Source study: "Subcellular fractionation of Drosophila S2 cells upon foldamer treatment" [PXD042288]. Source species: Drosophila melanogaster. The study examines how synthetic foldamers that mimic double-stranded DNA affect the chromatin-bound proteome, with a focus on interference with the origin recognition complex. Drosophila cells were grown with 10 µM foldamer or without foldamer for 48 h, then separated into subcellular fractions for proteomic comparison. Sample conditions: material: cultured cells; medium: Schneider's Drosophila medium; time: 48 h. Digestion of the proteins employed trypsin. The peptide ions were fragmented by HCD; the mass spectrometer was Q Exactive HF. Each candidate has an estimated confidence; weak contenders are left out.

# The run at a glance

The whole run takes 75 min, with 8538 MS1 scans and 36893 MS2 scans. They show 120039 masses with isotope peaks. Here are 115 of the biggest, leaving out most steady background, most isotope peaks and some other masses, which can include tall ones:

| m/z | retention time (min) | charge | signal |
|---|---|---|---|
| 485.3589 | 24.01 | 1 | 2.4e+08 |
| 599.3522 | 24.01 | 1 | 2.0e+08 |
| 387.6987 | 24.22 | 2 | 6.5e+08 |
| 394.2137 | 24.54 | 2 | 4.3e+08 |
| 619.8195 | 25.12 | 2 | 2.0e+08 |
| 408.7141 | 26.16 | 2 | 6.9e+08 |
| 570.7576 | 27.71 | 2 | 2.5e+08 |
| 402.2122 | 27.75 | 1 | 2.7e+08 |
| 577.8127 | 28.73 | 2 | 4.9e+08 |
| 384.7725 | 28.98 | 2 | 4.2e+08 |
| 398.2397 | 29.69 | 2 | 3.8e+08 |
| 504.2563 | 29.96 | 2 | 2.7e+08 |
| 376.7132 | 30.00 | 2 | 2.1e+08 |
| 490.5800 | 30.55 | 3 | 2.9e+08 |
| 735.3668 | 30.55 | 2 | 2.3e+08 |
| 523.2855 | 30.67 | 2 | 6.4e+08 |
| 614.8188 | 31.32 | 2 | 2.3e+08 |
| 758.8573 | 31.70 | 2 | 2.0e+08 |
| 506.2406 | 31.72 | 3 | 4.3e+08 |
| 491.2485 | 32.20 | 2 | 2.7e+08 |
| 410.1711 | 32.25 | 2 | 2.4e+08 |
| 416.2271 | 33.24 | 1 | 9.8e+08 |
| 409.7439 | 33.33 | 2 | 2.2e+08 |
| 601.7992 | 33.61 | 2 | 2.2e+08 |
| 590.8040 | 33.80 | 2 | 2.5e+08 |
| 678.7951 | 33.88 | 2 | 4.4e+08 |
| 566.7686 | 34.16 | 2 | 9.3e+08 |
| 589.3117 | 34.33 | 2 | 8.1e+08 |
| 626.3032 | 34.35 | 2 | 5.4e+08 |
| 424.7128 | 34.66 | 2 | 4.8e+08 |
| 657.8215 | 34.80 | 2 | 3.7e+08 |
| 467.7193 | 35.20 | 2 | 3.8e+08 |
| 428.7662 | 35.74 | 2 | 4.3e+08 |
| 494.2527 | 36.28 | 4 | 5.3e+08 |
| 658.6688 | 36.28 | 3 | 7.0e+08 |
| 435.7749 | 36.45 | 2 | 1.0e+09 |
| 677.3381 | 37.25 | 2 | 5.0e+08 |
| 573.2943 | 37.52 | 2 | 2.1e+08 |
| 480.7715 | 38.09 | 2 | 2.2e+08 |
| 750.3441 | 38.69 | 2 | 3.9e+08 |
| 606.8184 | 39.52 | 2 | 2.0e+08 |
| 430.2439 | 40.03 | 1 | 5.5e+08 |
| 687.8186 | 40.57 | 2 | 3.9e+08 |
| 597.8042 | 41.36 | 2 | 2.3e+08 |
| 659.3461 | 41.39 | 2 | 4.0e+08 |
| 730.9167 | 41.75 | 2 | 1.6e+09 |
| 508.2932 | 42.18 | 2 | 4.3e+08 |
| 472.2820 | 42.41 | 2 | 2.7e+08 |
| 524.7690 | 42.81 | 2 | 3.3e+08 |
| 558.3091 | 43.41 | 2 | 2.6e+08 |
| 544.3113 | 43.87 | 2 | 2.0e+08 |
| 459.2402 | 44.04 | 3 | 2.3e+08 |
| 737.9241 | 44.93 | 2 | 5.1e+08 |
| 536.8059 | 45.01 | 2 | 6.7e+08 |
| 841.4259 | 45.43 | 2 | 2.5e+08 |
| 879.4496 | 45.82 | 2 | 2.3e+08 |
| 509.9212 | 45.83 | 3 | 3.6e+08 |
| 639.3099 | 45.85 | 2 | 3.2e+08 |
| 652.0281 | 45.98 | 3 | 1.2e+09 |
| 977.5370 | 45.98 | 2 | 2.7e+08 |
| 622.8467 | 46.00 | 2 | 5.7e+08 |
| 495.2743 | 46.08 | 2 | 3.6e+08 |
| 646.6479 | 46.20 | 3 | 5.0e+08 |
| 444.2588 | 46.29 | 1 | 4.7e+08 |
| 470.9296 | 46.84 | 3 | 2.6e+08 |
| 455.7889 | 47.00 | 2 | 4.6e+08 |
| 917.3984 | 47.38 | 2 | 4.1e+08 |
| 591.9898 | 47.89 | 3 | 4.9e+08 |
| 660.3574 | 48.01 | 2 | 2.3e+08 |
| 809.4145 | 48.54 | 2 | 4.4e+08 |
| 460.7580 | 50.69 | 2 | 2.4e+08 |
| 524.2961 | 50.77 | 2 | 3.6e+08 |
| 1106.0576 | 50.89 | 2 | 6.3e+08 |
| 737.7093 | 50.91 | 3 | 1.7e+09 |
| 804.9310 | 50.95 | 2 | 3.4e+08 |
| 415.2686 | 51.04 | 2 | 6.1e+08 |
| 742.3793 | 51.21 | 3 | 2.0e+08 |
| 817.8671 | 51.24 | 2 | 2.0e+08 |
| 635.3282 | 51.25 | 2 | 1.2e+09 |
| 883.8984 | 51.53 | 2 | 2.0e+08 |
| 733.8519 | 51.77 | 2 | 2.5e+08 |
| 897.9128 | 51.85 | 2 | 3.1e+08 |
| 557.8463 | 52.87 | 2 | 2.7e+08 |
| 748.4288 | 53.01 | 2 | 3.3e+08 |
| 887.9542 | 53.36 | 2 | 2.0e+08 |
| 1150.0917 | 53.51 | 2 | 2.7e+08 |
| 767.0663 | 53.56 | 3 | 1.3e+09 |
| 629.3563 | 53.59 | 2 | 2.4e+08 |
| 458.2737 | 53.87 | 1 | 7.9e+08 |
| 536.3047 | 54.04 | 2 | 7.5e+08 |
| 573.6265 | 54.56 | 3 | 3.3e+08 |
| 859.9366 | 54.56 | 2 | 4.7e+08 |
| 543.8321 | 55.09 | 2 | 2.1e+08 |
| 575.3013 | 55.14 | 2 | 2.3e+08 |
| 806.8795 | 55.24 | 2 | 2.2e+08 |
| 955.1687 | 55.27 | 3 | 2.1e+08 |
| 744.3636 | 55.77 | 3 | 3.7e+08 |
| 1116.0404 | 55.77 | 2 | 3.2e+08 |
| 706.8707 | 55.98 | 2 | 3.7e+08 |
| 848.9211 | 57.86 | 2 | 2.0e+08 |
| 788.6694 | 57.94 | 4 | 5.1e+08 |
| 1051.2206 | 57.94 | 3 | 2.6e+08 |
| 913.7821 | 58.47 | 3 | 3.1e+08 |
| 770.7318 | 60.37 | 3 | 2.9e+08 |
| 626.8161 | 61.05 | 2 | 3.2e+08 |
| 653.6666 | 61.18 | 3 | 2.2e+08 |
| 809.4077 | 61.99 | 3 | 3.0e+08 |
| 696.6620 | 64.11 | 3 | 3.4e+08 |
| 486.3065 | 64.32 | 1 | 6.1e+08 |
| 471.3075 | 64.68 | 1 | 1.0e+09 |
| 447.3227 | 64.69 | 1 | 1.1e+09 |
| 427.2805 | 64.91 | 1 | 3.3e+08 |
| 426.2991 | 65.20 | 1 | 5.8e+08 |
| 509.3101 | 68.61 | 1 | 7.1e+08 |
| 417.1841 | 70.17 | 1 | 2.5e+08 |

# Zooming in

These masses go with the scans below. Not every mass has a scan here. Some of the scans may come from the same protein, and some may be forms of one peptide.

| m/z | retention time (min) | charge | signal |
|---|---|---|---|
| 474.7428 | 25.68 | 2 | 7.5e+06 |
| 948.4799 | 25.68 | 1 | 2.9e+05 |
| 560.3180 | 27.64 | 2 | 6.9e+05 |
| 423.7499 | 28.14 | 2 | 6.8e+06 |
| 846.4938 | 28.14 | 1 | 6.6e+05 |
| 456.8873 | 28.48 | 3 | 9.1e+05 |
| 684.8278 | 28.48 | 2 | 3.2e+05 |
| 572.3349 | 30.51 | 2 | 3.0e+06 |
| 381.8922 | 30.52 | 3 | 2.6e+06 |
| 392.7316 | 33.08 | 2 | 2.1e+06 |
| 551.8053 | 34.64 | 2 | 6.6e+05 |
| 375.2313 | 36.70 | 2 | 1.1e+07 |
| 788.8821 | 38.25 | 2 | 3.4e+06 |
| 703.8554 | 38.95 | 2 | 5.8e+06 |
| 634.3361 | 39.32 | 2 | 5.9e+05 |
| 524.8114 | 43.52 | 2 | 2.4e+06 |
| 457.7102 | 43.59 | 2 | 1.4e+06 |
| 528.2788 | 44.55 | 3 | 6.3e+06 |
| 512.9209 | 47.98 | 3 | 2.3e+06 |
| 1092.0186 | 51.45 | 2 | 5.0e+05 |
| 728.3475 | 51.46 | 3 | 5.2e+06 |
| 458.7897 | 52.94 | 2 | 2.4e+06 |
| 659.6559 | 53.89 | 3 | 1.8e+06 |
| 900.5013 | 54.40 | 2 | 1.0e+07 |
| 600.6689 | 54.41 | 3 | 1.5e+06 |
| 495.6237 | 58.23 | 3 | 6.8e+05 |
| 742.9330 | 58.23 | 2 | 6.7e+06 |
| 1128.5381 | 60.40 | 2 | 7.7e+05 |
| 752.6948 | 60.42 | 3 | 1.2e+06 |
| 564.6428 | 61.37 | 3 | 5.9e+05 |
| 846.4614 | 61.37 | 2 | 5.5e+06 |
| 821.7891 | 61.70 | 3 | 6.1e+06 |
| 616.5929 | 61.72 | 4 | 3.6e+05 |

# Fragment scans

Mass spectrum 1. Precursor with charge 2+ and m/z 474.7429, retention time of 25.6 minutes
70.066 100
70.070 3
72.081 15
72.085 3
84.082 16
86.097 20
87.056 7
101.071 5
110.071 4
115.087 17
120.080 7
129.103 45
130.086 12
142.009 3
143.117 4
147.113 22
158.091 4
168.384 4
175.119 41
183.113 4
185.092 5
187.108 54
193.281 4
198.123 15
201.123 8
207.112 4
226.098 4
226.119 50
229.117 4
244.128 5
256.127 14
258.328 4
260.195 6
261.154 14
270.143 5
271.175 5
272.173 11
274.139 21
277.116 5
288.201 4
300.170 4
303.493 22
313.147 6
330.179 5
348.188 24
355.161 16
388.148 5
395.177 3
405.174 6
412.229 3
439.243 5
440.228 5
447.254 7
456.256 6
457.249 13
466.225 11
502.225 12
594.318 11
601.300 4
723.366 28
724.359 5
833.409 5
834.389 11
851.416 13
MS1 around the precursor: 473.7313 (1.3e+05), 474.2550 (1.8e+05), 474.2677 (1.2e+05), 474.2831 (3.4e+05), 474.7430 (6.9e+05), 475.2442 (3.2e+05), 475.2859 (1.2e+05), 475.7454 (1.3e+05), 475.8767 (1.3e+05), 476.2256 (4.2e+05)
Assigned peaks:
imm. P	70.07
imm. V	72.08
imm. K-NH3	84.08
imm. N	87.06
imm. Q	101.07
imm. F	120.08
y1-H2O+	129.10
y1-NH3+	130.09
y1+	147.11
int VS	187.11
a2+	198.12
b2+	226.12
y2-NH3+	244.13
y2+	261.15
int EF	277.12
y3-H2O+	330.18
y3+	348.19
b3+	355.16
int QEF	405.17
y4+	447.25
precursor-NH3++	466.23
b4+	502.23
y5+	594.32
b5+	601.30
y6+	723.37
y7-H2O+	833.41
y7-NH3+	834.39
y7+	851.42
Peptide call: PQEFVSNK, 99%
Protein: Mannose-1-phosphate guanylyltransferase catalytic subunit beta (Gmppb, Q7JZB4)

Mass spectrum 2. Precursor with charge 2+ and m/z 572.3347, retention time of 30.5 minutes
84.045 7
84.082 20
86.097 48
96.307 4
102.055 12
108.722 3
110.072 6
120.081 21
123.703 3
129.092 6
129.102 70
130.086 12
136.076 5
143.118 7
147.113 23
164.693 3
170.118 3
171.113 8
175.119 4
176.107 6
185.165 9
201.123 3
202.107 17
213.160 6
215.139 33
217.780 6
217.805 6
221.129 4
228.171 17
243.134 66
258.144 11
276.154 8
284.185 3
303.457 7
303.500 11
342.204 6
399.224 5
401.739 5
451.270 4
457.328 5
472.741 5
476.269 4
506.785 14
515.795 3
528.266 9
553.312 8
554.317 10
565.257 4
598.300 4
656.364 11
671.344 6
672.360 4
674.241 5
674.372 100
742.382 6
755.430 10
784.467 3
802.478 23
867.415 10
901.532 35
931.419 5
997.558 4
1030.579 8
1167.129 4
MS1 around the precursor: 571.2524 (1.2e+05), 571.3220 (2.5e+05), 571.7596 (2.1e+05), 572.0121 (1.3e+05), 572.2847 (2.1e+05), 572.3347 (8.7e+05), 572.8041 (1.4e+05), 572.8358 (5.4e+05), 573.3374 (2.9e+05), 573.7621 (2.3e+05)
Assigned peaks:
imm. E-H2O	84.05
imm. K-NH3	84.08
imm. L/I	86.10
imm. E	102.06
y1-H2O+	129.10
y1-NH3+	130.09
y1+	147.11
int SI	201.12
a2+	215.14
int VK	228.17
b2+	243.13
y2-H2O+	258.14
y2+	276.15
b3+	342.20
int PTSI	399.22
y7++	401.74
y8++	451.27
y4+	476.27
y9-H2O++	506.79
y9++	515.80
int PTSIE	528.27
y6-H2O+	656.36
y6+	674.37
b7+	755.43
y7-H2O+	784.47
y7+	802.48
y8+	901.53
b9+	997.56
y9+	1030.58
Peptide call: IEVKPTSIEK, 99%
Protein: Mannose-1-phosphate guanylyltransferase catalytic subunit beta (Gmppb, Q7JZB4)

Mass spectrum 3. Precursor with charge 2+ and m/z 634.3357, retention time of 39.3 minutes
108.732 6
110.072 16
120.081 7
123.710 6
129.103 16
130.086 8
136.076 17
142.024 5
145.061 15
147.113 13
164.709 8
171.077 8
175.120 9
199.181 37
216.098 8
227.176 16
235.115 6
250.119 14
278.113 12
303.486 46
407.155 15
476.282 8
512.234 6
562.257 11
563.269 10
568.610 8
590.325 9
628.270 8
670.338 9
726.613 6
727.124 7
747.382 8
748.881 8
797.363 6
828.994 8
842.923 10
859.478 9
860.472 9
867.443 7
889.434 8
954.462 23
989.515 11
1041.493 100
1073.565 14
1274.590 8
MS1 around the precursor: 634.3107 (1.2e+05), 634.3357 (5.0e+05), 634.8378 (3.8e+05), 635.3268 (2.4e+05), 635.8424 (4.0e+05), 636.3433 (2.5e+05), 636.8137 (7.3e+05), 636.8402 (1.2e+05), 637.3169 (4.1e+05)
Assigned peaks:
imm. Y	136.08
y1+	175.12
a2+	199.18
b2+	227.18
y4+	476.28
y5+	590.33
y8+	954.46
y9+	1041.49
Peptide call: LLSSNYNLTSR, 99%
Protein: Protein mahjong (mahj, Q9W2F2)

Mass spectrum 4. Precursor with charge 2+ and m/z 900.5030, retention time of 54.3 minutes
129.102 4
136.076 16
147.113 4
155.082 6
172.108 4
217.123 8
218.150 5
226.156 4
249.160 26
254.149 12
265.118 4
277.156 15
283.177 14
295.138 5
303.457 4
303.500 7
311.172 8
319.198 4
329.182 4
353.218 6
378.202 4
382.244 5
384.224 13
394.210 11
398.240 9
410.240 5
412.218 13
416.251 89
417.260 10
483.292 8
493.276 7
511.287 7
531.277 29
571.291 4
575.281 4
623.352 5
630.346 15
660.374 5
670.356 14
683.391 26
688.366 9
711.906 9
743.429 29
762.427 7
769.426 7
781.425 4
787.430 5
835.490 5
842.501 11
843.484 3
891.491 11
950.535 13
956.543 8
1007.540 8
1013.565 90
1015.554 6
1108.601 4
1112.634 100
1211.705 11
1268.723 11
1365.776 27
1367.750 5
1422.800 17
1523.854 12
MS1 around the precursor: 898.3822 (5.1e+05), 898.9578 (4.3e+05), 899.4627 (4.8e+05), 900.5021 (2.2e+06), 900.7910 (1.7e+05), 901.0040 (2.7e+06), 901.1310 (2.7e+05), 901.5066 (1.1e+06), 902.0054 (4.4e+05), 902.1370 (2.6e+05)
Assigned peaks:
y1-H2O+	129.10
imm. Y	136.08
y1+	147.11
int GP	155.08
y2+	218.15
a2+	249.16
int PGV	254.15
int YT	265.12
b2+	277.16
int GPGV	311.17
y3+	319.20
int PGVV	353.22
b3+	378.20
int GNVL	384.22
y4-H2O+	398.24
int PGVVG	410.24
y4+	416.25
y5+	531.28
b6-H2O+	571.29
y6+	630.35
a7+	660.37
b7-H2O+	670.36
y14++	683.39
b7+	688.37
y15++	711.91
y7+	743.43
y16++	762.43
b8-H2O+	769.43
b8+	787.43
y8+	842.50
precursor-H2O++	891.49
y9+	956.54
y10+	1013.57
y11+	1112.63
y12+	1211.71
y13+	1268.72
y14+	1365.78
y15+	1422.80
y16+	1523.85
Peptide call: LYTGPGVVGNVLVDPTAK, 99%
Protein: Mannose-1-phosphate guanylyltransferase catalytic subunit beta (Gmppb, Q7JZB4)

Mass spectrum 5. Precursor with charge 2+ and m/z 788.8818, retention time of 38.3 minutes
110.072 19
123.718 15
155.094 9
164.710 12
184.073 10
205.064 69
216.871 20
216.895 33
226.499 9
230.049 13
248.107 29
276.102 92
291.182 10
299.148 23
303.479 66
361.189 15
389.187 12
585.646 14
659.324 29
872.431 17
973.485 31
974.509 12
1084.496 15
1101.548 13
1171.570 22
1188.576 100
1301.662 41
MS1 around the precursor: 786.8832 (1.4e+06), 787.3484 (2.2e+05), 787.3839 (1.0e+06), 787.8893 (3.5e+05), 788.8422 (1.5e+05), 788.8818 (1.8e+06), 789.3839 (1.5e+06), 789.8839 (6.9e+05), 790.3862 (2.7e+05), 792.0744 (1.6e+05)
Assigned peaks:
a2+	248.11
b2+	276.10
a3+	361.19
b3+	389.19
y10-NH3+	1171.57
y10+	1188.58
y11+	1301.66
Peptide call: M[Oxidation]QIVSDFDYTITK, 45%; other, 55%
Protein: 7-methylguanosine phosphate-specific 5'-nucleotidase (cN-IIIB, Q9W197), if the peptide is right

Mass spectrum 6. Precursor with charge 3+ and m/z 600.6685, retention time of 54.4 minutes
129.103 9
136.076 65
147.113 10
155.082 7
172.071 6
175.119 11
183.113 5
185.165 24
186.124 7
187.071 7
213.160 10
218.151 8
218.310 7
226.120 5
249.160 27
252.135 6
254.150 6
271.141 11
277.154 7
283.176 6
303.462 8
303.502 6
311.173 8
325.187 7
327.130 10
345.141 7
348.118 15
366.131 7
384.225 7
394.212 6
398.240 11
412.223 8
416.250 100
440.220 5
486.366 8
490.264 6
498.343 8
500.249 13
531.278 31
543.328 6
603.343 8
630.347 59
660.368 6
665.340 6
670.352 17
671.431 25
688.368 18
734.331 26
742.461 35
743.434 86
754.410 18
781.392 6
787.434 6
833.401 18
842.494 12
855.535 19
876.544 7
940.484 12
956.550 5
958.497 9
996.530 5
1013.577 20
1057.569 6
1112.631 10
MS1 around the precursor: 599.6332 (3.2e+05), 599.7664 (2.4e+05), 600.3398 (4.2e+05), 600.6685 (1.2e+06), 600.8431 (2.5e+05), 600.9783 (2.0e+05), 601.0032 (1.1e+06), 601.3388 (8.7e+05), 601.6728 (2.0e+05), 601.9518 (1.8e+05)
Same neutral mass as scan 4, at another charge and at about the same time. Recurring here: scan 4's y4+, y5+, y6+, y7+, y8+, y9+, y10+ and y11+.
Assigned peaks:
y1-H2O+	129.10
imm. Y	136.08
y1+	147.11
int GP	155.08
int GN	172.07
int VL-CO	185.17
int VL	213.16
y2+	218.15
a2+	249.16
int PGV	254.15
int VGN	271.14
b2+	277.15
int GPGV	311.17
int GNVL	384.23
y4-H2O+	398.24
y4+	416.25
y5+	531.28
y6+	630.35
a7+	660.37
b7-H2O+	670.35
b7+	688.37
y7+	743.43
b8+	787.43
y8+	842.49
b10-H2O+	940.48
y9+	956.55
b10+	958.50
y10-NH3+	996.53
y10+	1013.58
b11+	1057.57
y11+	1112.63
Peptide call: LYTGPGVVGNVLVDPTAK, 99%
Protein: Mannose-1-phosphate guanylyltransferase catalytic subunit beta (Gmppb, Q7JZB4)

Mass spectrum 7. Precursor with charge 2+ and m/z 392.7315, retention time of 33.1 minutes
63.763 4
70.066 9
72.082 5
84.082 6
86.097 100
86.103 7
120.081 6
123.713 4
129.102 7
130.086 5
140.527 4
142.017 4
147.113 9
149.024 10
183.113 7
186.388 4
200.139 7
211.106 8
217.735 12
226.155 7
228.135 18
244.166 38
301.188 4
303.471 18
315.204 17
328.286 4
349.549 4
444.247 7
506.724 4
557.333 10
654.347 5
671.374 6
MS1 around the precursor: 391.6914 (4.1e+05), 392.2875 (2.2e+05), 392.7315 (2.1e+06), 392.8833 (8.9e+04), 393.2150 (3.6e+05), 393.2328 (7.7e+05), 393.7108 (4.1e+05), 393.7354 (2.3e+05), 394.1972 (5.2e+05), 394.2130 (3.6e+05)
Assigned peaks:
imm. P	70.07
imm. K-NH3	84.08
imm. L/I	86.10
y1-H2O+	129.10
y1-NH3+	130.09
y1+	147.11
a2+	200.14
b2-NH3+	211.11
y2-H2O+	226.16
b2+	228.14
y2+	244.17
y3+	315.20
y4+	444.25
y5+	557.33
y6-NH3+	654.35
y6+	671.37
Peptide call: LNLEAPK, 99%
Protein: 7-methylguanosine phosphate-specific 5'-nucleotidase (cN-IIIB, Q9W197)

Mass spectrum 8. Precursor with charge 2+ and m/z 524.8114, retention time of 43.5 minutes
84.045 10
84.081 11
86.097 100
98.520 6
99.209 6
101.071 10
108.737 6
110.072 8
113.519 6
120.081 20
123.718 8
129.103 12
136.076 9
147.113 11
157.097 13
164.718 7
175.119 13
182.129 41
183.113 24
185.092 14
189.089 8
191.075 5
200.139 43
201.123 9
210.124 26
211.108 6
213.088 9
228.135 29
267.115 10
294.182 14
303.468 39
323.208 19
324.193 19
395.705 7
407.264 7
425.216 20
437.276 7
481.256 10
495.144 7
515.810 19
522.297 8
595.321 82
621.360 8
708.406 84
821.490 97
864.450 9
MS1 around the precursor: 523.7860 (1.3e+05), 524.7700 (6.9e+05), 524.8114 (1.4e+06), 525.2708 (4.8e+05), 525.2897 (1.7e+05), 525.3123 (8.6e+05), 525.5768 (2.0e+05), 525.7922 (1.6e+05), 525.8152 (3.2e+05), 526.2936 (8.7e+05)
Assigned peaks:
imm. Q-NH3	84.05
imm. L/I	86.10
a1+	101.07
imm. Y	136.08
y1+	175.12
a2+	200.14
b2-H2O+	210.12
b2-NH3+	211.11
b2+	228.14
b3-H2O+	323.21
b3-NH3+	324.19
y3+	425.22
b4-NH3+	437.28
precursor-H2O++	515.81
y5+	595.32
y6+	708.41
y7+	821.49
Peptide call: QVILAVSYR, 99%
Protein: Mannose-1-phosphate guanylyltransferase catalytic subunit beta (Gmppb, Q7JZB4)
Apparently also in the isolation window: SPDQVDIFK (2+, m/z 524.77): y1+ 147.11, b2+ 185.09, y2+ 294.18, y3+ 407.26, y4+ 522.30, y5+ 621.36, y7+ 864.45

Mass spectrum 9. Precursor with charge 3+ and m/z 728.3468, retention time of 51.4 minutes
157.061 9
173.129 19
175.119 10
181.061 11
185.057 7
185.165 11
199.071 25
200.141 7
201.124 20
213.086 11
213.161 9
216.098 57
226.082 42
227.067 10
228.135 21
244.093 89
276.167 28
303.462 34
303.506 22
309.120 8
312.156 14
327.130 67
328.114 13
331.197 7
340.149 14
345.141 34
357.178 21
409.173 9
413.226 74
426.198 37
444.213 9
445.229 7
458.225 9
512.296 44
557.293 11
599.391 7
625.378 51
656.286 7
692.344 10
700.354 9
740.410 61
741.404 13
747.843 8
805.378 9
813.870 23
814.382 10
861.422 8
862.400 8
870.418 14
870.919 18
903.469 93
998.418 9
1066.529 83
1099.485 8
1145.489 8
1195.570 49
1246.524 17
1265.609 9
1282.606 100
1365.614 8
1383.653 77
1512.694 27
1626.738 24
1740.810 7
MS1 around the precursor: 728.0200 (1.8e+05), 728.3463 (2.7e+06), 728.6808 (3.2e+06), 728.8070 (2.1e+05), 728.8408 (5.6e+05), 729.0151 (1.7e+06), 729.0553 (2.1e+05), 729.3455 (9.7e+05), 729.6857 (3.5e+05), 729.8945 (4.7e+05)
Assigned peaks:
int TV-CO	173.13
y1+	175.12
int VL-CO	185.17
int LN-CO	200.14
int TV	201.12
int VL	213.16
a2+	216.10
b2-H2O+	226.08
b2-NH3+	227.07
int LN	228.14
b2+	244.09
y2+	276.17
b3-H2O+	327.13
b3-NH3+	328.11
b3+	345.14
int LNE	357.18
y3+	413.23
b4-H2O+	426.20
b4+	444.21
int LNET	458.23
y4+	512.30
b5+	557.29
y5+	625.38
y6+	740.41
y12-H2O++	747.84
y13++	813.87
y14++	870.42
y14++ 13C	870.92
y7+	903.47
y8+	1066.53
b10-H2O+	1099.49
y9+	1195.57
y10+	1282.61
y11+	1383.65
y12+	1512.69
y13+	1626.74
Peptide call: NETVLNETSEYYDLVHTR, 99%
Protein: 7-methylguanosine phosphate-specific 5'-nucleotidase (cN-IIIB, Q9W197)

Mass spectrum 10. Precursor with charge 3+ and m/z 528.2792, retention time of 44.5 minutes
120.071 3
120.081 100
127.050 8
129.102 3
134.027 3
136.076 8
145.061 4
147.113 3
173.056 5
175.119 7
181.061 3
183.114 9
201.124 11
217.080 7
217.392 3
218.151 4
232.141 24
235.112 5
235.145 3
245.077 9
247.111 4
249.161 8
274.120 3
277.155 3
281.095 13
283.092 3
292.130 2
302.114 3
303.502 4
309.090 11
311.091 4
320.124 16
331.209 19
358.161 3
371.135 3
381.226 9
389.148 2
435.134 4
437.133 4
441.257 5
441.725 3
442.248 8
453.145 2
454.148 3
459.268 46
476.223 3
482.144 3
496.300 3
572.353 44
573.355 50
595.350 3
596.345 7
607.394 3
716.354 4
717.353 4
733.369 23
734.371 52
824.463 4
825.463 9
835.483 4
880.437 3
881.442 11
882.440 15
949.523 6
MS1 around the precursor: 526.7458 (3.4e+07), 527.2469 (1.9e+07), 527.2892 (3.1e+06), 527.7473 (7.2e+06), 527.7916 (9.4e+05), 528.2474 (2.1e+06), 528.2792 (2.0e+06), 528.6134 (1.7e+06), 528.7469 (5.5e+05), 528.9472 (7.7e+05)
Assigned peaks:
y1-H2O+	129.10
imm. Y	136.08
y1+	147.11
a2+	217.08
b2+	245.08
b3+	358.16
y3+	381.23
y8+	835.48
y9+	949.52
Peptide call: DELYINGGQVLPHK, 55%; other, 45%
Protein: Mannose-1-phosphate guanylyltransferase catalytic subunit beta (Gmppb, Q7JZB4), if the peptide is right

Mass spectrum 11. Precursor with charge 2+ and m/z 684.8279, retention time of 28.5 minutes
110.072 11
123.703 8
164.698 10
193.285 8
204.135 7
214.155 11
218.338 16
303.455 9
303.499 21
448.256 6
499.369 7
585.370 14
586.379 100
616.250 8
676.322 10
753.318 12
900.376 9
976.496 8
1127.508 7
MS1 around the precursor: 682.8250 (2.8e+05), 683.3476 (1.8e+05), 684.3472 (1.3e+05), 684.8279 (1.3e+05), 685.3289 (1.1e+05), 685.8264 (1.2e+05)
Assigned peaks:
imm. H	110.07
y2+	204.14
a2+	214.16
y5+	616.25
precursor-NH3++	676.32
y6+	753.32
y7+	900.38
y9+	1127.51
Peptide call: QLVQFHC[+58.0055]NHGK, 90%
Protein: Mannose-1-phosphate guanylyltransferase catalytic subunit beta (Gmppb, Q7JZB4)

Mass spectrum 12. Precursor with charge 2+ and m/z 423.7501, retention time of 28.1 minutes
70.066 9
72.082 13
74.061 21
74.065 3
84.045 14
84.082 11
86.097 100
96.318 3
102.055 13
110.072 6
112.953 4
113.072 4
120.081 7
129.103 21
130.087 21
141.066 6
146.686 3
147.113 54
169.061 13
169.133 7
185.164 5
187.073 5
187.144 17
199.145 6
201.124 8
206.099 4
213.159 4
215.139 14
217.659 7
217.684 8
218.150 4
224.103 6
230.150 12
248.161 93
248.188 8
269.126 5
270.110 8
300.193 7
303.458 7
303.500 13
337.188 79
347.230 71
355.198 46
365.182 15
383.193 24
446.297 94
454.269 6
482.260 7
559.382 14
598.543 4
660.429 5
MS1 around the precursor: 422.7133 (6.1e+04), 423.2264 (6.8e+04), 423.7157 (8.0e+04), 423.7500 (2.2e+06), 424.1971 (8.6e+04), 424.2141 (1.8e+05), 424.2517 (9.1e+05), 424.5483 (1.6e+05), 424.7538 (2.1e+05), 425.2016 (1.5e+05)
Assigned peaks:
imm. V	72.08
imm. T	74.06
imm. E-H2O	84.05
imm. K-NH3	84.08
imm. L/I	86.10
a1+	102.06
y1-H2O+	129.10
y1-NH3+	130.09
y1+	147.11
b2-H2O+	169.06
int IV-CO	185.16
b2+	187.07
int VV	199.15
int VT	201.12
int IV	213.16
y4-NH3++	215.14
y2-H2O+	230.15
y2+	248.16
b3-H2O+	270.11
int VVT	300.19
y3+	347.23
b4-H2O+	383.19
y4+	446.30
b5-H2O+	482.26
y5+	559.38
y6+	660.43
Peptide call: EGTIVVTK, 99%
Protein: Mannose-1-phosphate guanylyltransferase catalytic subunit beta (Gmppb, Q7JZB4)

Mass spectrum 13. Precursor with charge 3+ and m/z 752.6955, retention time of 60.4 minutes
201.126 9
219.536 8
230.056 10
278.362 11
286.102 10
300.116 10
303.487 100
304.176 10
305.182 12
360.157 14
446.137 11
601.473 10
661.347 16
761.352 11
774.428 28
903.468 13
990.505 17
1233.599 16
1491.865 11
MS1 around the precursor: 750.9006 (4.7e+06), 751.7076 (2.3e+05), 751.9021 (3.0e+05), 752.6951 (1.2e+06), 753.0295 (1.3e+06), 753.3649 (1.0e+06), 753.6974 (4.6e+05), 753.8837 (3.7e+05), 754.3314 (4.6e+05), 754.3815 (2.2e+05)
Assigned peaks:
y4-NH3++	201.13
y3+	305.18
y6+	661.35
b8-H2O+	761.35
y7+	774.43
y8+	903.47
y9+	990.51
y11+	1233.60
Peptide call: SGELTSGFPFDQSEIDQIASK, 90%
Protein: 7-methylguanosine phosphate-specific 5'-nucleotidase (cN-IIIB, Q9W197)

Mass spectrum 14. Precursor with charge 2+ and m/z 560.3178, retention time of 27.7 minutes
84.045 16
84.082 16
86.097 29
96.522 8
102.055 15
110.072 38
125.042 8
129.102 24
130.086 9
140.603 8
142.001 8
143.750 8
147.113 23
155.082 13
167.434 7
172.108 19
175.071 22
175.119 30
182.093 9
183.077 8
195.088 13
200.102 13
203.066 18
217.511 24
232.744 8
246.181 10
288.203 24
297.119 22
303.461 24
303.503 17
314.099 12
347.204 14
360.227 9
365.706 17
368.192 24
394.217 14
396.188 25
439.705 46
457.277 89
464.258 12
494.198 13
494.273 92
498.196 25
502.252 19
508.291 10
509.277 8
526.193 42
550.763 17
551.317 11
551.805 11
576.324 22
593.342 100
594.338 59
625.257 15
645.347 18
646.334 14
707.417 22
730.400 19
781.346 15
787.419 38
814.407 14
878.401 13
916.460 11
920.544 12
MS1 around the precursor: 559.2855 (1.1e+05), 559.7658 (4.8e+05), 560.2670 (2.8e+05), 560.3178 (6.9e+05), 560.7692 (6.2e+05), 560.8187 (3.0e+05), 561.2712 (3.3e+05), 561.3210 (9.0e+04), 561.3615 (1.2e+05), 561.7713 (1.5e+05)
Assigned peaks:
imm. Q-NH3	84.05
imm. K-NH3	84.08
imm. L/I	86.10
imm. H	110.07
y1-H2O+	129.10
y1-NH3+	130.09
y1+	147.11
a2+	172.11
b2-H2O+	182.09
b2-NH3+	183.08
b2+	200.10
y2+	246.18
b3-NH3+	297.12
y3+	360.23
b4-NH3+	396.19
y4+	457.28
b5-H2O+	508.29
b5-NH3+	509.28
precursor-H2O++	551.32
precursor-NH3++	551.81
y5+	594.34
b6-H2O+	645.35
b6-NH3+	646.33
y6+	707.42
y8+	920.54
Peptide call: QANVLHPNVK, 99%
Protein: 7-methylguanosine phosphate-specific 5'-nucleotidase (cN-IIIB, Q9W197)

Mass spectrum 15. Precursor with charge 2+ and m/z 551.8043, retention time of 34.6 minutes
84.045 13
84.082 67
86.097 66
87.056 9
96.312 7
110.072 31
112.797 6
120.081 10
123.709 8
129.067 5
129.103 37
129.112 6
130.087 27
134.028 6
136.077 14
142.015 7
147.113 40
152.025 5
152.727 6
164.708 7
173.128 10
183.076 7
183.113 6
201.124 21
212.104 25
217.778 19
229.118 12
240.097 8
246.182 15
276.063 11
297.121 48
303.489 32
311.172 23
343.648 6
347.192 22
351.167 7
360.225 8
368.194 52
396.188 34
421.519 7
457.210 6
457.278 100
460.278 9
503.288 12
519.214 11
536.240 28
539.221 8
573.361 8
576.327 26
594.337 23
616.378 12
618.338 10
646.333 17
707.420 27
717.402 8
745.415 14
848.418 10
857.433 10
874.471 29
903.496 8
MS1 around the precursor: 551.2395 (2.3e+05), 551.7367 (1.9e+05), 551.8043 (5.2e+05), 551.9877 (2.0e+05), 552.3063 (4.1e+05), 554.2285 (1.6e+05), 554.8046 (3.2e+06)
Against scan 14, this peptide measures about 17.03 Da lighter. The peaks in common include scan 14's y1+, y2+, y3+, y4+, y5+ and y6+. Shifted by that mass: scan 14's b2+ to 183.08.
Assigned peaks:
a1+	84.05
imm. K-NH3	84.08
imm. L/I	86.10
imm. N	87.06
imm. H	110.07
y1-H2O+	129.10
y1-NH3+	130.09
y1+	147.11
b2+	183.08
int PN	212.10
y2+	246.18
b3+	297.12
int PNV	311.17
y3+	360.23
a4+	368.19
b4+	396.19
y4+	457.28
y5+	594.34
a6+	618.34
b6+	646.33
y6+	707.42
b8+	857.43
Peptide call: [Gln->pyro-Glu]-QANVLHPNVK, 99%
Protein: 7-methylguanosine phosphate-specific 5'-nucleotidase (cN-IIIB, Q9W197)

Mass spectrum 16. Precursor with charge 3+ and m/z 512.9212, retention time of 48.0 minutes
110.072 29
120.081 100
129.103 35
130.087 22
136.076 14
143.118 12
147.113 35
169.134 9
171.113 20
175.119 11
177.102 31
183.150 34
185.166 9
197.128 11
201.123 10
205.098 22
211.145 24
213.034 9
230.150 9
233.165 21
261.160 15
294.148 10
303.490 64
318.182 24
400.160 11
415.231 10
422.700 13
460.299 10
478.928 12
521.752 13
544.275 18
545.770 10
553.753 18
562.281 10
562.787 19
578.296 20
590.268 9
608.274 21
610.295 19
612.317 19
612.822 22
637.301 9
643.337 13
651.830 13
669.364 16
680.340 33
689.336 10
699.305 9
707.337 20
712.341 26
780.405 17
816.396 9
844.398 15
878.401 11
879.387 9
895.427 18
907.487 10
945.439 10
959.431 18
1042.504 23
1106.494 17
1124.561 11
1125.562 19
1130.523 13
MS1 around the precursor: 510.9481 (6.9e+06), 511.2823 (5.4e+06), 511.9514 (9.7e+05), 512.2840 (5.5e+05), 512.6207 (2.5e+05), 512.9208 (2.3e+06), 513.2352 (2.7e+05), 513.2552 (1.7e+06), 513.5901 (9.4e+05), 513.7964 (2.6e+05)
Assigned peaks:
imm. H	110.07
imm. F	120.08
y1-H2O+	129.10
y1-NH3+	130.09
a2+	143.12
y1+	147.11
b2+	171.11
y2-CH4SO+	230.15
y2+	294.15
b3+	318.18
int FDH	400.16
y4-CH4SO+	415.23
y7++	422.70
y9-CH4SO++	521.75
y5-CH4SO+	544.28
y9++	553.75
y10-CH4SO++	578.30
y5-H2O+	590.27
y5+	608.27
y10++	610.30
y12-CH4SO++	680.34
y6-H2O+	689.34
y6+	707.34
y12++	712.34
y7-CH4SO+	780.41
y7+	844.40
y8-CH4SO+	895.43
y8+	959.43
y9-CH4SO+	1042.50
y9+	1106.49
Peptide call: IGFLFDHVEANM[Oxidation]K, 99%
Protein: 7-methylguanosine phosphate-specific 5'-nucleotidase (cN-IIIB, Q9W197)

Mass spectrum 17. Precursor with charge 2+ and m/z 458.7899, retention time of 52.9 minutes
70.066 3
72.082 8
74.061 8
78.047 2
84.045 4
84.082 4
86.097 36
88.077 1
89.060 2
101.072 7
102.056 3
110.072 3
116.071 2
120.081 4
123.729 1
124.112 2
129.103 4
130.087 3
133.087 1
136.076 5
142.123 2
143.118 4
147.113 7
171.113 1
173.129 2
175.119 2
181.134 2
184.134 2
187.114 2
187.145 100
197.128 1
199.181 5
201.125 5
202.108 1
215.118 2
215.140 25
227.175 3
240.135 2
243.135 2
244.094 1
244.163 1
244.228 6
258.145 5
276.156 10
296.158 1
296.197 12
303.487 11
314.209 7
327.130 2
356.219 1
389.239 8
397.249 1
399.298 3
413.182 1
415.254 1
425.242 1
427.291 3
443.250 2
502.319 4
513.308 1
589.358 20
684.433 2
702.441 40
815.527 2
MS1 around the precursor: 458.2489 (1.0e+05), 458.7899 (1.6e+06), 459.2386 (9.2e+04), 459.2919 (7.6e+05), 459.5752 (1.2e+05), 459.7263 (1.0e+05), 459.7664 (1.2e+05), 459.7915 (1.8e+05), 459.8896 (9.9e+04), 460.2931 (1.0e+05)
Assigned peaks:
a1+	74.06
imm. E-H2O	84.05
imm. K-NH3	84.08
imm. L/I	86.10
imm. E	102.06
y1-H2O+	129.10
y1-NH3+	130.09
y1+	147.11
int LS-CO	173.13
a2+	187.15
b2-H2O+	197.13
int LL-CO	199.18
int LS	201.13
b2+	215.14
int LL	227.18
int IE	243.14
y2-H2O+	258.15
y2+	276.16
int LLS-H2O	296.20
int LLS	314.21
int LIE	356.22
y3+	389.24
b4-H2O+	397.25
b4+	415.25
int LLSL	427.29
int SLIE	443.25
y5+	589.36
y6-H2O+	684.43
y6+	702.44
y7+	815.53
Peptide call: TLLSLIEK, 98%
Protein: 7-methylguanosine phosphate-specific 5'-nucleotidase (cN-IIIB, Q9W197)

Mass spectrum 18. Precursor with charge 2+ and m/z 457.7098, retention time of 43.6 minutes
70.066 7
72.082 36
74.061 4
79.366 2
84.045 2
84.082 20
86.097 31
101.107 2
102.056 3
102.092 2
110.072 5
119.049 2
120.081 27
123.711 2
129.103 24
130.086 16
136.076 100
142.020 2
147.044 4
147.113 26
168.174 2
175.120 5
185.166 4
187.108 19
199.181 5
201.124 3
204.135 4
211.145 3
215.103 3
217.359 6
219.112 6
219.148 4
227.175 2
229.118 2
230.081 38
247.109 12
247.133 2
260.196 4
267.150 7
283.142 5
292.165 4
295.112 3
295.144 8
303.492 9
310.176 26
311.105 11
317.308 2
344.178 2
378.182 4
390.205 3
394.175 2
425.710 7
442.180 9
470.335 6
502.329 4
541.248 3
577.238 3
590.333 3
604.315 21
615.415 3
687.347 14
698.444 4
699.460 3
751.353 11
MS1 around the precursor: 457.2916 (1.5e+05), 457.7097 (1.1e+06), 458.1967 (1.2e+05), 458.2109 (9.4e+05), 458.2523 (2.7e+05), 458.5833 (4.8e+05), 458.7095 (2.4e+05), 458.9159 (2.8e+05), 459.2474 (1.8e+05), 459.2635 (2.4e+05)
Assigned peaks: -
Peptide call: none found

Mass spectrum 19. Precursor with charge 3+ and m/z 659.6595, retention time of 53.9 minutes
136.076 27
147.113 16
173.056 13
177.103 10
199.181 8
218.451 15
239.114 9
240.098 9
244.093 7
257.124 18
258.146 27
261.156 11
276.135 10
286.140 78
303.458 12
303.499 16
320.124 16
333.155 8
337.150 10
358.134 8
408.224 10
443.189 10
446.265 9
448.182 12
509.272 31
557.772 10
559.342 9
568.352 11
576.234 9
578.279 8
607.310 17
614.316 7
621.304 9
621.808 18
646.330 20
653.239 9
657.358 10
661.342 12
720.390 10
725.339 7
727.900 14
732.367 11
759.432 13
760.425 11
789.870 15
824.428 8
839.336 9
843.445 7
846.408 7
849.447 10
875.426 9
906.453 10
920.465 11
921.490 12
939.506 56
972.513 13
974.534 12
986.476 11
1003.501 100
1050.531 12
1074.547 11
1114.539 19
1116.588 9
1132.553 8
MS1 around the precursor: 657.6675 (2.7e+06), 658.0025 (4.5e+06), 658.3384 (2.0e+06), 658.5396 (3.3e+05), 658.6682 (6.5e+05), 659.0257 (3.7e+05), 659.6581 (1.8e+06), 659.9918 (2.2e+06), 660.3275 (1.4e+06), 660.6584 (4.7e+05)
Assigned peaks:
y1+	147.11
b2+	173.06
int HT	239.11
int QQ	257.12
a3+	258.15
y2+	261.16
int FQ	276.14
b3+	286.14
int DGF	320.12
int GFQ	333.16
y3+	408.22
int DGFQ	448.18
y4+	509.27
y9-NH3++	557.77
y10-H2O++	621.30
y5+	646.33
y13++	789.87
b8+	846.41
y7+	906.45
y8-CH4SO+	939.51
y8-NH3+	986.48
y8+	1003.50
y9-NH3+	1114.54
Peptide call: DGLLDGFQQPM[Oxidation]IHTFNK, 99%
Protein: 7-methylguanosine phosphate-specific 5'-nucleotidase (cN-IIIB, Q9W197)

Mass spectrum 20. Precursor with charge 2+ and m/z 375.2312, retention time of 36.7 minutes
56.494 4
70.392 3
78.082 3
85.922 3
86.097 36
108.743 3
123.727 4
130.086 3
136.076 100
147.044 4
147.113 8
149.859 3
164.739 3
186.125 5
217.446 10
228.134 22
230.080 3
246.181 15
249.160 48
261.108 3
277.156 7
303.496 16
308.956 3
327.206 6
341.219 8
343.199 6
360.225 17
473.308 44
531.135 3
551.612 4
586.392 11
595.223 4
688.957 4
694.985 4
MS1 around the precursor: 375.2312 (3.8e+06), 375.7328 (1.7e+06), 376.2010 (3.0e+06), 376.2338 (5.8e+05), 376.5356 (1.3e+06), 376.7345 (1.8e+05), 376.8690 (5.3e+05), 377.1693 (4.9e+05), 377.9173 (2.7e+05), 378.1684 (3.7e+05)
Assigned peaks:
imm. L/I	86.10
y1-NH3+	130.09
imm. Y	136.08
y1+	147.11
int AVG	228.13
y2+	246.18
a2+	249.16
b2+	277.16
int AVGV	327.21
y5+	473.31
Peptide call: IYAVGVK, 65%; other, 35%
Protein: Protein mahjong (mahj, Q9W2F2), if the peptide is right

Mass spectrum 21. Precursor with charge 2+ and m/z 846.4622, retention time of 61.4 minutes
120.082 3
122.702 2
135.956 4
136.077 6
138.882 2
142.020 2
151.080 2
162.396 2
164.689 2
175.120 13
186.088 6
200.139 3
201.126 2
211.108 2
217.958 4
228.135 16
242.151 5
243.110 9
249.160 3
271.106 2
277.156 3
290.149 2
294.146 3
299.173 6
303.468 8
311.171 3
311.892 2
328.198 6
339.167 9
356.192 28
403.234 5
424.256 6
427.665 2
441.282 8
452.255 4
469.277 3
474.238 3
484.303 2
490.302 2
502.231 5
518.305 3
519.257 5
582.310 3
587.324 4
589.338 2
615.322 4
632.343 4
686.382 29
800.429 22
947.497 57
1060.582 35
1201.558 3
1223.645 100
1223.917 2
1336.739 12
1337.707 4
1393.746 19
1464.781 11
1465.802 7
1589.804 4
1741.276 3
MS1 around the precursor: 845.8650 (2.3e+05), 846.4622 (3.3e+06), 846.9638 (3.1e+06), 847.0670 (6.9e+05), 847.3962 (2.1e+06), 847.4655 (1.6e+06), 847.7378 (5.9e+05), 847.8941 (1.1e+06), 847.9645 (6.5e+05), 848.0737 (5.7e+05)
Assigned peaks:
imm. F	120.08
imm. Y	136.08
y1+	175.12
int NA	186.09
a2+	200.14
b2-NH3+	211.11
b2+	228.14
int AGI	242.15
int NAG	243.11
int IY-CO	249.16
int IY	277.16
y2+	290.15
b3+	299.17
a4+	328.20
b4-NH3+	339.17
b4+	356.19
y3+	403.23
a5+	441.28
b5-NH3+	452.26
b5+	469.28
y5+	589.34
b6-NH3+	615.32
b6+	632.34
y6+	686.38
y7+	800.43
y8+	947.50
y9+	1060.58
y10+	1223.65
y11+	1336.74
y12+	1393.75
y13+	1464.78
Peptide call: INAGIYIFNPSVLDR, 99%
Protein: Mannose-1-phosphate guanylyltransferase catalytic subunit beta (Gmppb, Q7JZB4)

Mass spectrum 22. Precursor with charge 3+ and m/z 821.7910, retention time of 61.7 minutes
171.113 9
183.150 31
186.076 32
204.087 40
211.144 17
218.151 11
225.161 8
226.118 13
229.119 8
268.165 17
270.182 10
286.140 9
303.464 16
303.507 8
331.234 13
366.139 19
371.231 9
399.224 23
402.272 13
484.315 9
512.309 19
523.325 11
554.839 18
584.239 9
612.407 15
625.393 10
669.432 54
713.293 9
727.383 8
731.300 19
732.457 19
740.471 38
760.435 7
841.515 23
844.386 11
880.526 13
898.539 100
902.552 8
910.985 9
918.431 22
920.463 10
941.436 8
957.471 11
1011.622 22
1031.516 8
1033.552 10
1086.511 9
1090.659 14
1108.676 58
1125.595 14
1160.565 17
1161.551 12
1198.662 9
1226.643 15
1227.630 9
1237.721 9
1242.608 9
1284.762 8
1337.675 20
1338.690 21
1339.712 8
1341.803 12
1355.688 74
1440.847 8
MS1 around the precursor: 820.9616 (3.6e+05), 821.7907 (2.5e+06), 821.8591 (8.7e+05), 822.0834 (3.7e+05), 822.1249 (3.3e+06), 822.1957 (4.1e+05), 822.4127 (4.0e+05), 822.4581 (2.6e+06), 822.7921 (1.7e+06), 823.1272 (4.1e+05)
Assigned peaks:
b2+	171.11
int PL-CO	183.15
int PL	211.14
y2+	218.15
int AGP	226.12
int VE	229.12
int PLG	268.17
b3+	270.18
int GVE	286.14
y3+	331.23
a4+	371.23
b4+	399.22
y4+	402.27
a5+	484.32
b5+	512.31
y12++	554.84
y6+	612.41
b6+	625.39
y7+	669.43
y8+	740.47
y9+	841.52
y10-H2O+	880.53
y10+	898.54
y18-H2O++	910.99
y11+	1011.62
y12-H2O+	1090.66
y12+	1108.68
b10+	1125.60
b11+	1226.64
y13+	1237.72
b12-H2O+	1337.68
b12+	1355.69
Peptide call: LGVELIFSHETEPLGTAGPLALAK, 99%
Protein: Mannose-1-phosphate guanylyltransferase catalytic subunit beta (Gmppb, Q7JZB4)

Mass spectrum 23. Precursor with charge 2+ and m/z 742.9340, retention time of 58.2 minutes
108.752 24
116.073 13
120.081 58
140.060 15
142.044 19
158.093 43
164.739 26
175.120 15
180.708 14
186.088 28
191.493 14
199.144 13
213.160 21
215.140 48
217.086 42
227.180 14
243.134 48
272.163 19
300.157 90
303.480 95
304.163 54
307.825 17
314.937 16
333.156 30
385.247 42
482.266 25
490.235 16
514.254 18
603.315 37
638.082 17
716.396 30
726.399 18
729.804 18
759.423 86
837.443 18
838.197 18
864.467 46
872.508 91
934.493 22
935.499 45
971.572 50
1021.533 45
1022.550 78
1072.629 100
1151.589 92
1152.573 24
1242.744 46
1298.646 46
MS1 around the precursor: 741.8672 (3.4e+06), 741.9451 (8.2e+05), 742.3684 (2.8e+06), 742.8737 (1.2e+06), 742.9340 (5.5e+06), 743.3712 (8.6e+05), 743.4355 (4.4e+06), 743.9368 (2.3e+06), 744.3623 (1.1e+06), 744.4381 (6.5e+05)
Assigned peaks:
a2+	215.14
b2+	243.13
a3+	272.16
b3+	300.16
y7+	759.42
y8+	872.51
y9+	971.57
y10+	1072.63
y12+	1242.74
Peptide call: IEGITVLGEDVIVK, 90%
Protein: Mannose-1-phosphate guanylyltransferase catalytic subunit beta (Gmppb, Q7JZB4)

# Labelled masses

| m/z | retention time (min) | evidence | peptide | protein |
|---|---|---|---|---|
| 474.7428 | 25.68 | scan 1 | PQEFVSNK | Gmppb |
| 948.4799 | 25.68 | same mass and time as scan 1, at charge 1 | PQEFVSNK | Gmppb |
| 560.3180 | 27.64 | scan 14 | QANVLHPNVK | cN-IIIB |
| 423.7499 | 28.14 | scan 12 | EGTIVVTK | Gmppb |
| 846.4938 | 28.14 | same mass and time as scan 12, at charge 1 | EGTIVVTK | Gmppb |
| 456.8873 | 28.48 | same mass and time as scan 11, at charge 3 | QLVQFHC[+58.0055]NHGK | Gmppb |
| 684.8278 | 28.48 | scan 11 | QLVQFHC[+58.0055]NHGK | Gmppb |
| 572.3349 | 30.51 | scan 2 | IEVKPTSIEK | Gmppb |
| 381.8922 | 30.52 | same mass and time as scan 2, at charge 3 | IEVKPTSIEK | Gmppb |
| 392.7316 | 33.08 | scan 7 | LNLEAPK | cN-IIIB |
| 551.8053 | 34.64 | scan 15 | [Gln->pyro-Glu]-QANVLHPNVK | cN-IIIB |
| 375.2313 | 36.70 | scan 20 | IYAVGVK (uncertain) | mahj, if the peptide is right |
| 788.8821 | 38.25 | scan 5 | M[Oxidation]QIVSDFDYTITK (only a guess) | cN-IIIB, if the peptide is right |
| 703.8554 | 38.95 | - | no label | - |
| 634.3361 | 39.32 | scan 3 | LLSSNYNLTSR | mahj |
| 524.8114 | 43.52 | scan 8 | QVILAVSYR | Gmppb |
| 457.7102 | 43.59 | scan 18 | no label | - |
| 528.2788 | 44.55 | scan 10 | DELYINGGQVLPHK (uncertain) | Gmppb, if the peptide is right |
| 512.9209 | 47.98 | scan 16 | IGFLFDHVEANM[Oxidation]K | cN-IIIB |
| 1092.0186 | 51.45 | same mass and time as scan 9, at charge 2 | NETVLNETSEYYDLVHTR | cN-IIIB |
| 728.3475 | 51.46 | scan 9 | NETVLNETSEYYDLVHTR | cN-IIIB |
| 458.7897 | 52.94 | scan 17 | TLLSLIEK | cN-IIIB |
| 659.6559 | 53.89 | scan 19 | DGLLDGFQQPM[Oxidation]IHTFNK | cN-IIIB |
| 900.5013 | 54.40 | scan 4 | LYTGPGVVGNVLVDPTAK | Gmppb |
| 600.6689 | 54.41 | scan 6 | LYTGPGVVGNVLVDPTAK | Gmppb |
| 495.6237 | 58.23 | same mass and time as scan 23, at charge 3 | IEGITVLGEDVIVK | Gmppb |
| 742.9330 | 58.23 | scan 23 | IEGITVLGEDVIVK | Gmppb |
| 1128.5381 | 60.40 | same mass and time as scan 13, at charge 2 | SGELTSGFPFDQSEIDQIASK | cN-IIIB |
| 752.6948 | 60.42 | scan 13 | SGELTSGFPFDQSEIDQIASK | cN-IIIB |
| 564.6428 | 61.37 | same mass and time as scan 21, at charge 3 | INAGIYIFNPSVLDR | Gmppb |
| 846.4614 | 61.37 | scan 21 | INAGIYIFNPSVLDR | Gmppb |
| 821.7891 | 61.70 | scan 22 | LGVELIFSHETEPLGTAGPLALAK | Gmppb |
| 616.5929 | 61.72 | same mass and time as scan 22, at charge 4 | LGVELIFSHETEPLGTAGPLALAK | Gmppb |

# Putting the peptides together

- Scans 1, 2, 4, 6, 8, 11, 12, 21, 22 and 23: 9 peptides of Mannose-1-phosphate guanylyltransferase catalytic subunit beta (Gmppb, Q7JZB4). These scans cover residues 58-66, 81-104, 129-147, 172-204, 253-270 and 329-342 of its 369 residues. Scan 10 may belong here too.
- Scans 7, 9, 13, 14, 15, 16, 17 and 19: 7 peptides of 7-methylguanosine phosphate-specific 5'-nucleotidase (cN-IIIB, Q9W197). These scans cover residues 124-144, 184-193, 203-237, 265-277, 298-305 and 309-315 of its 319 residues. Scan 5 may belong here too.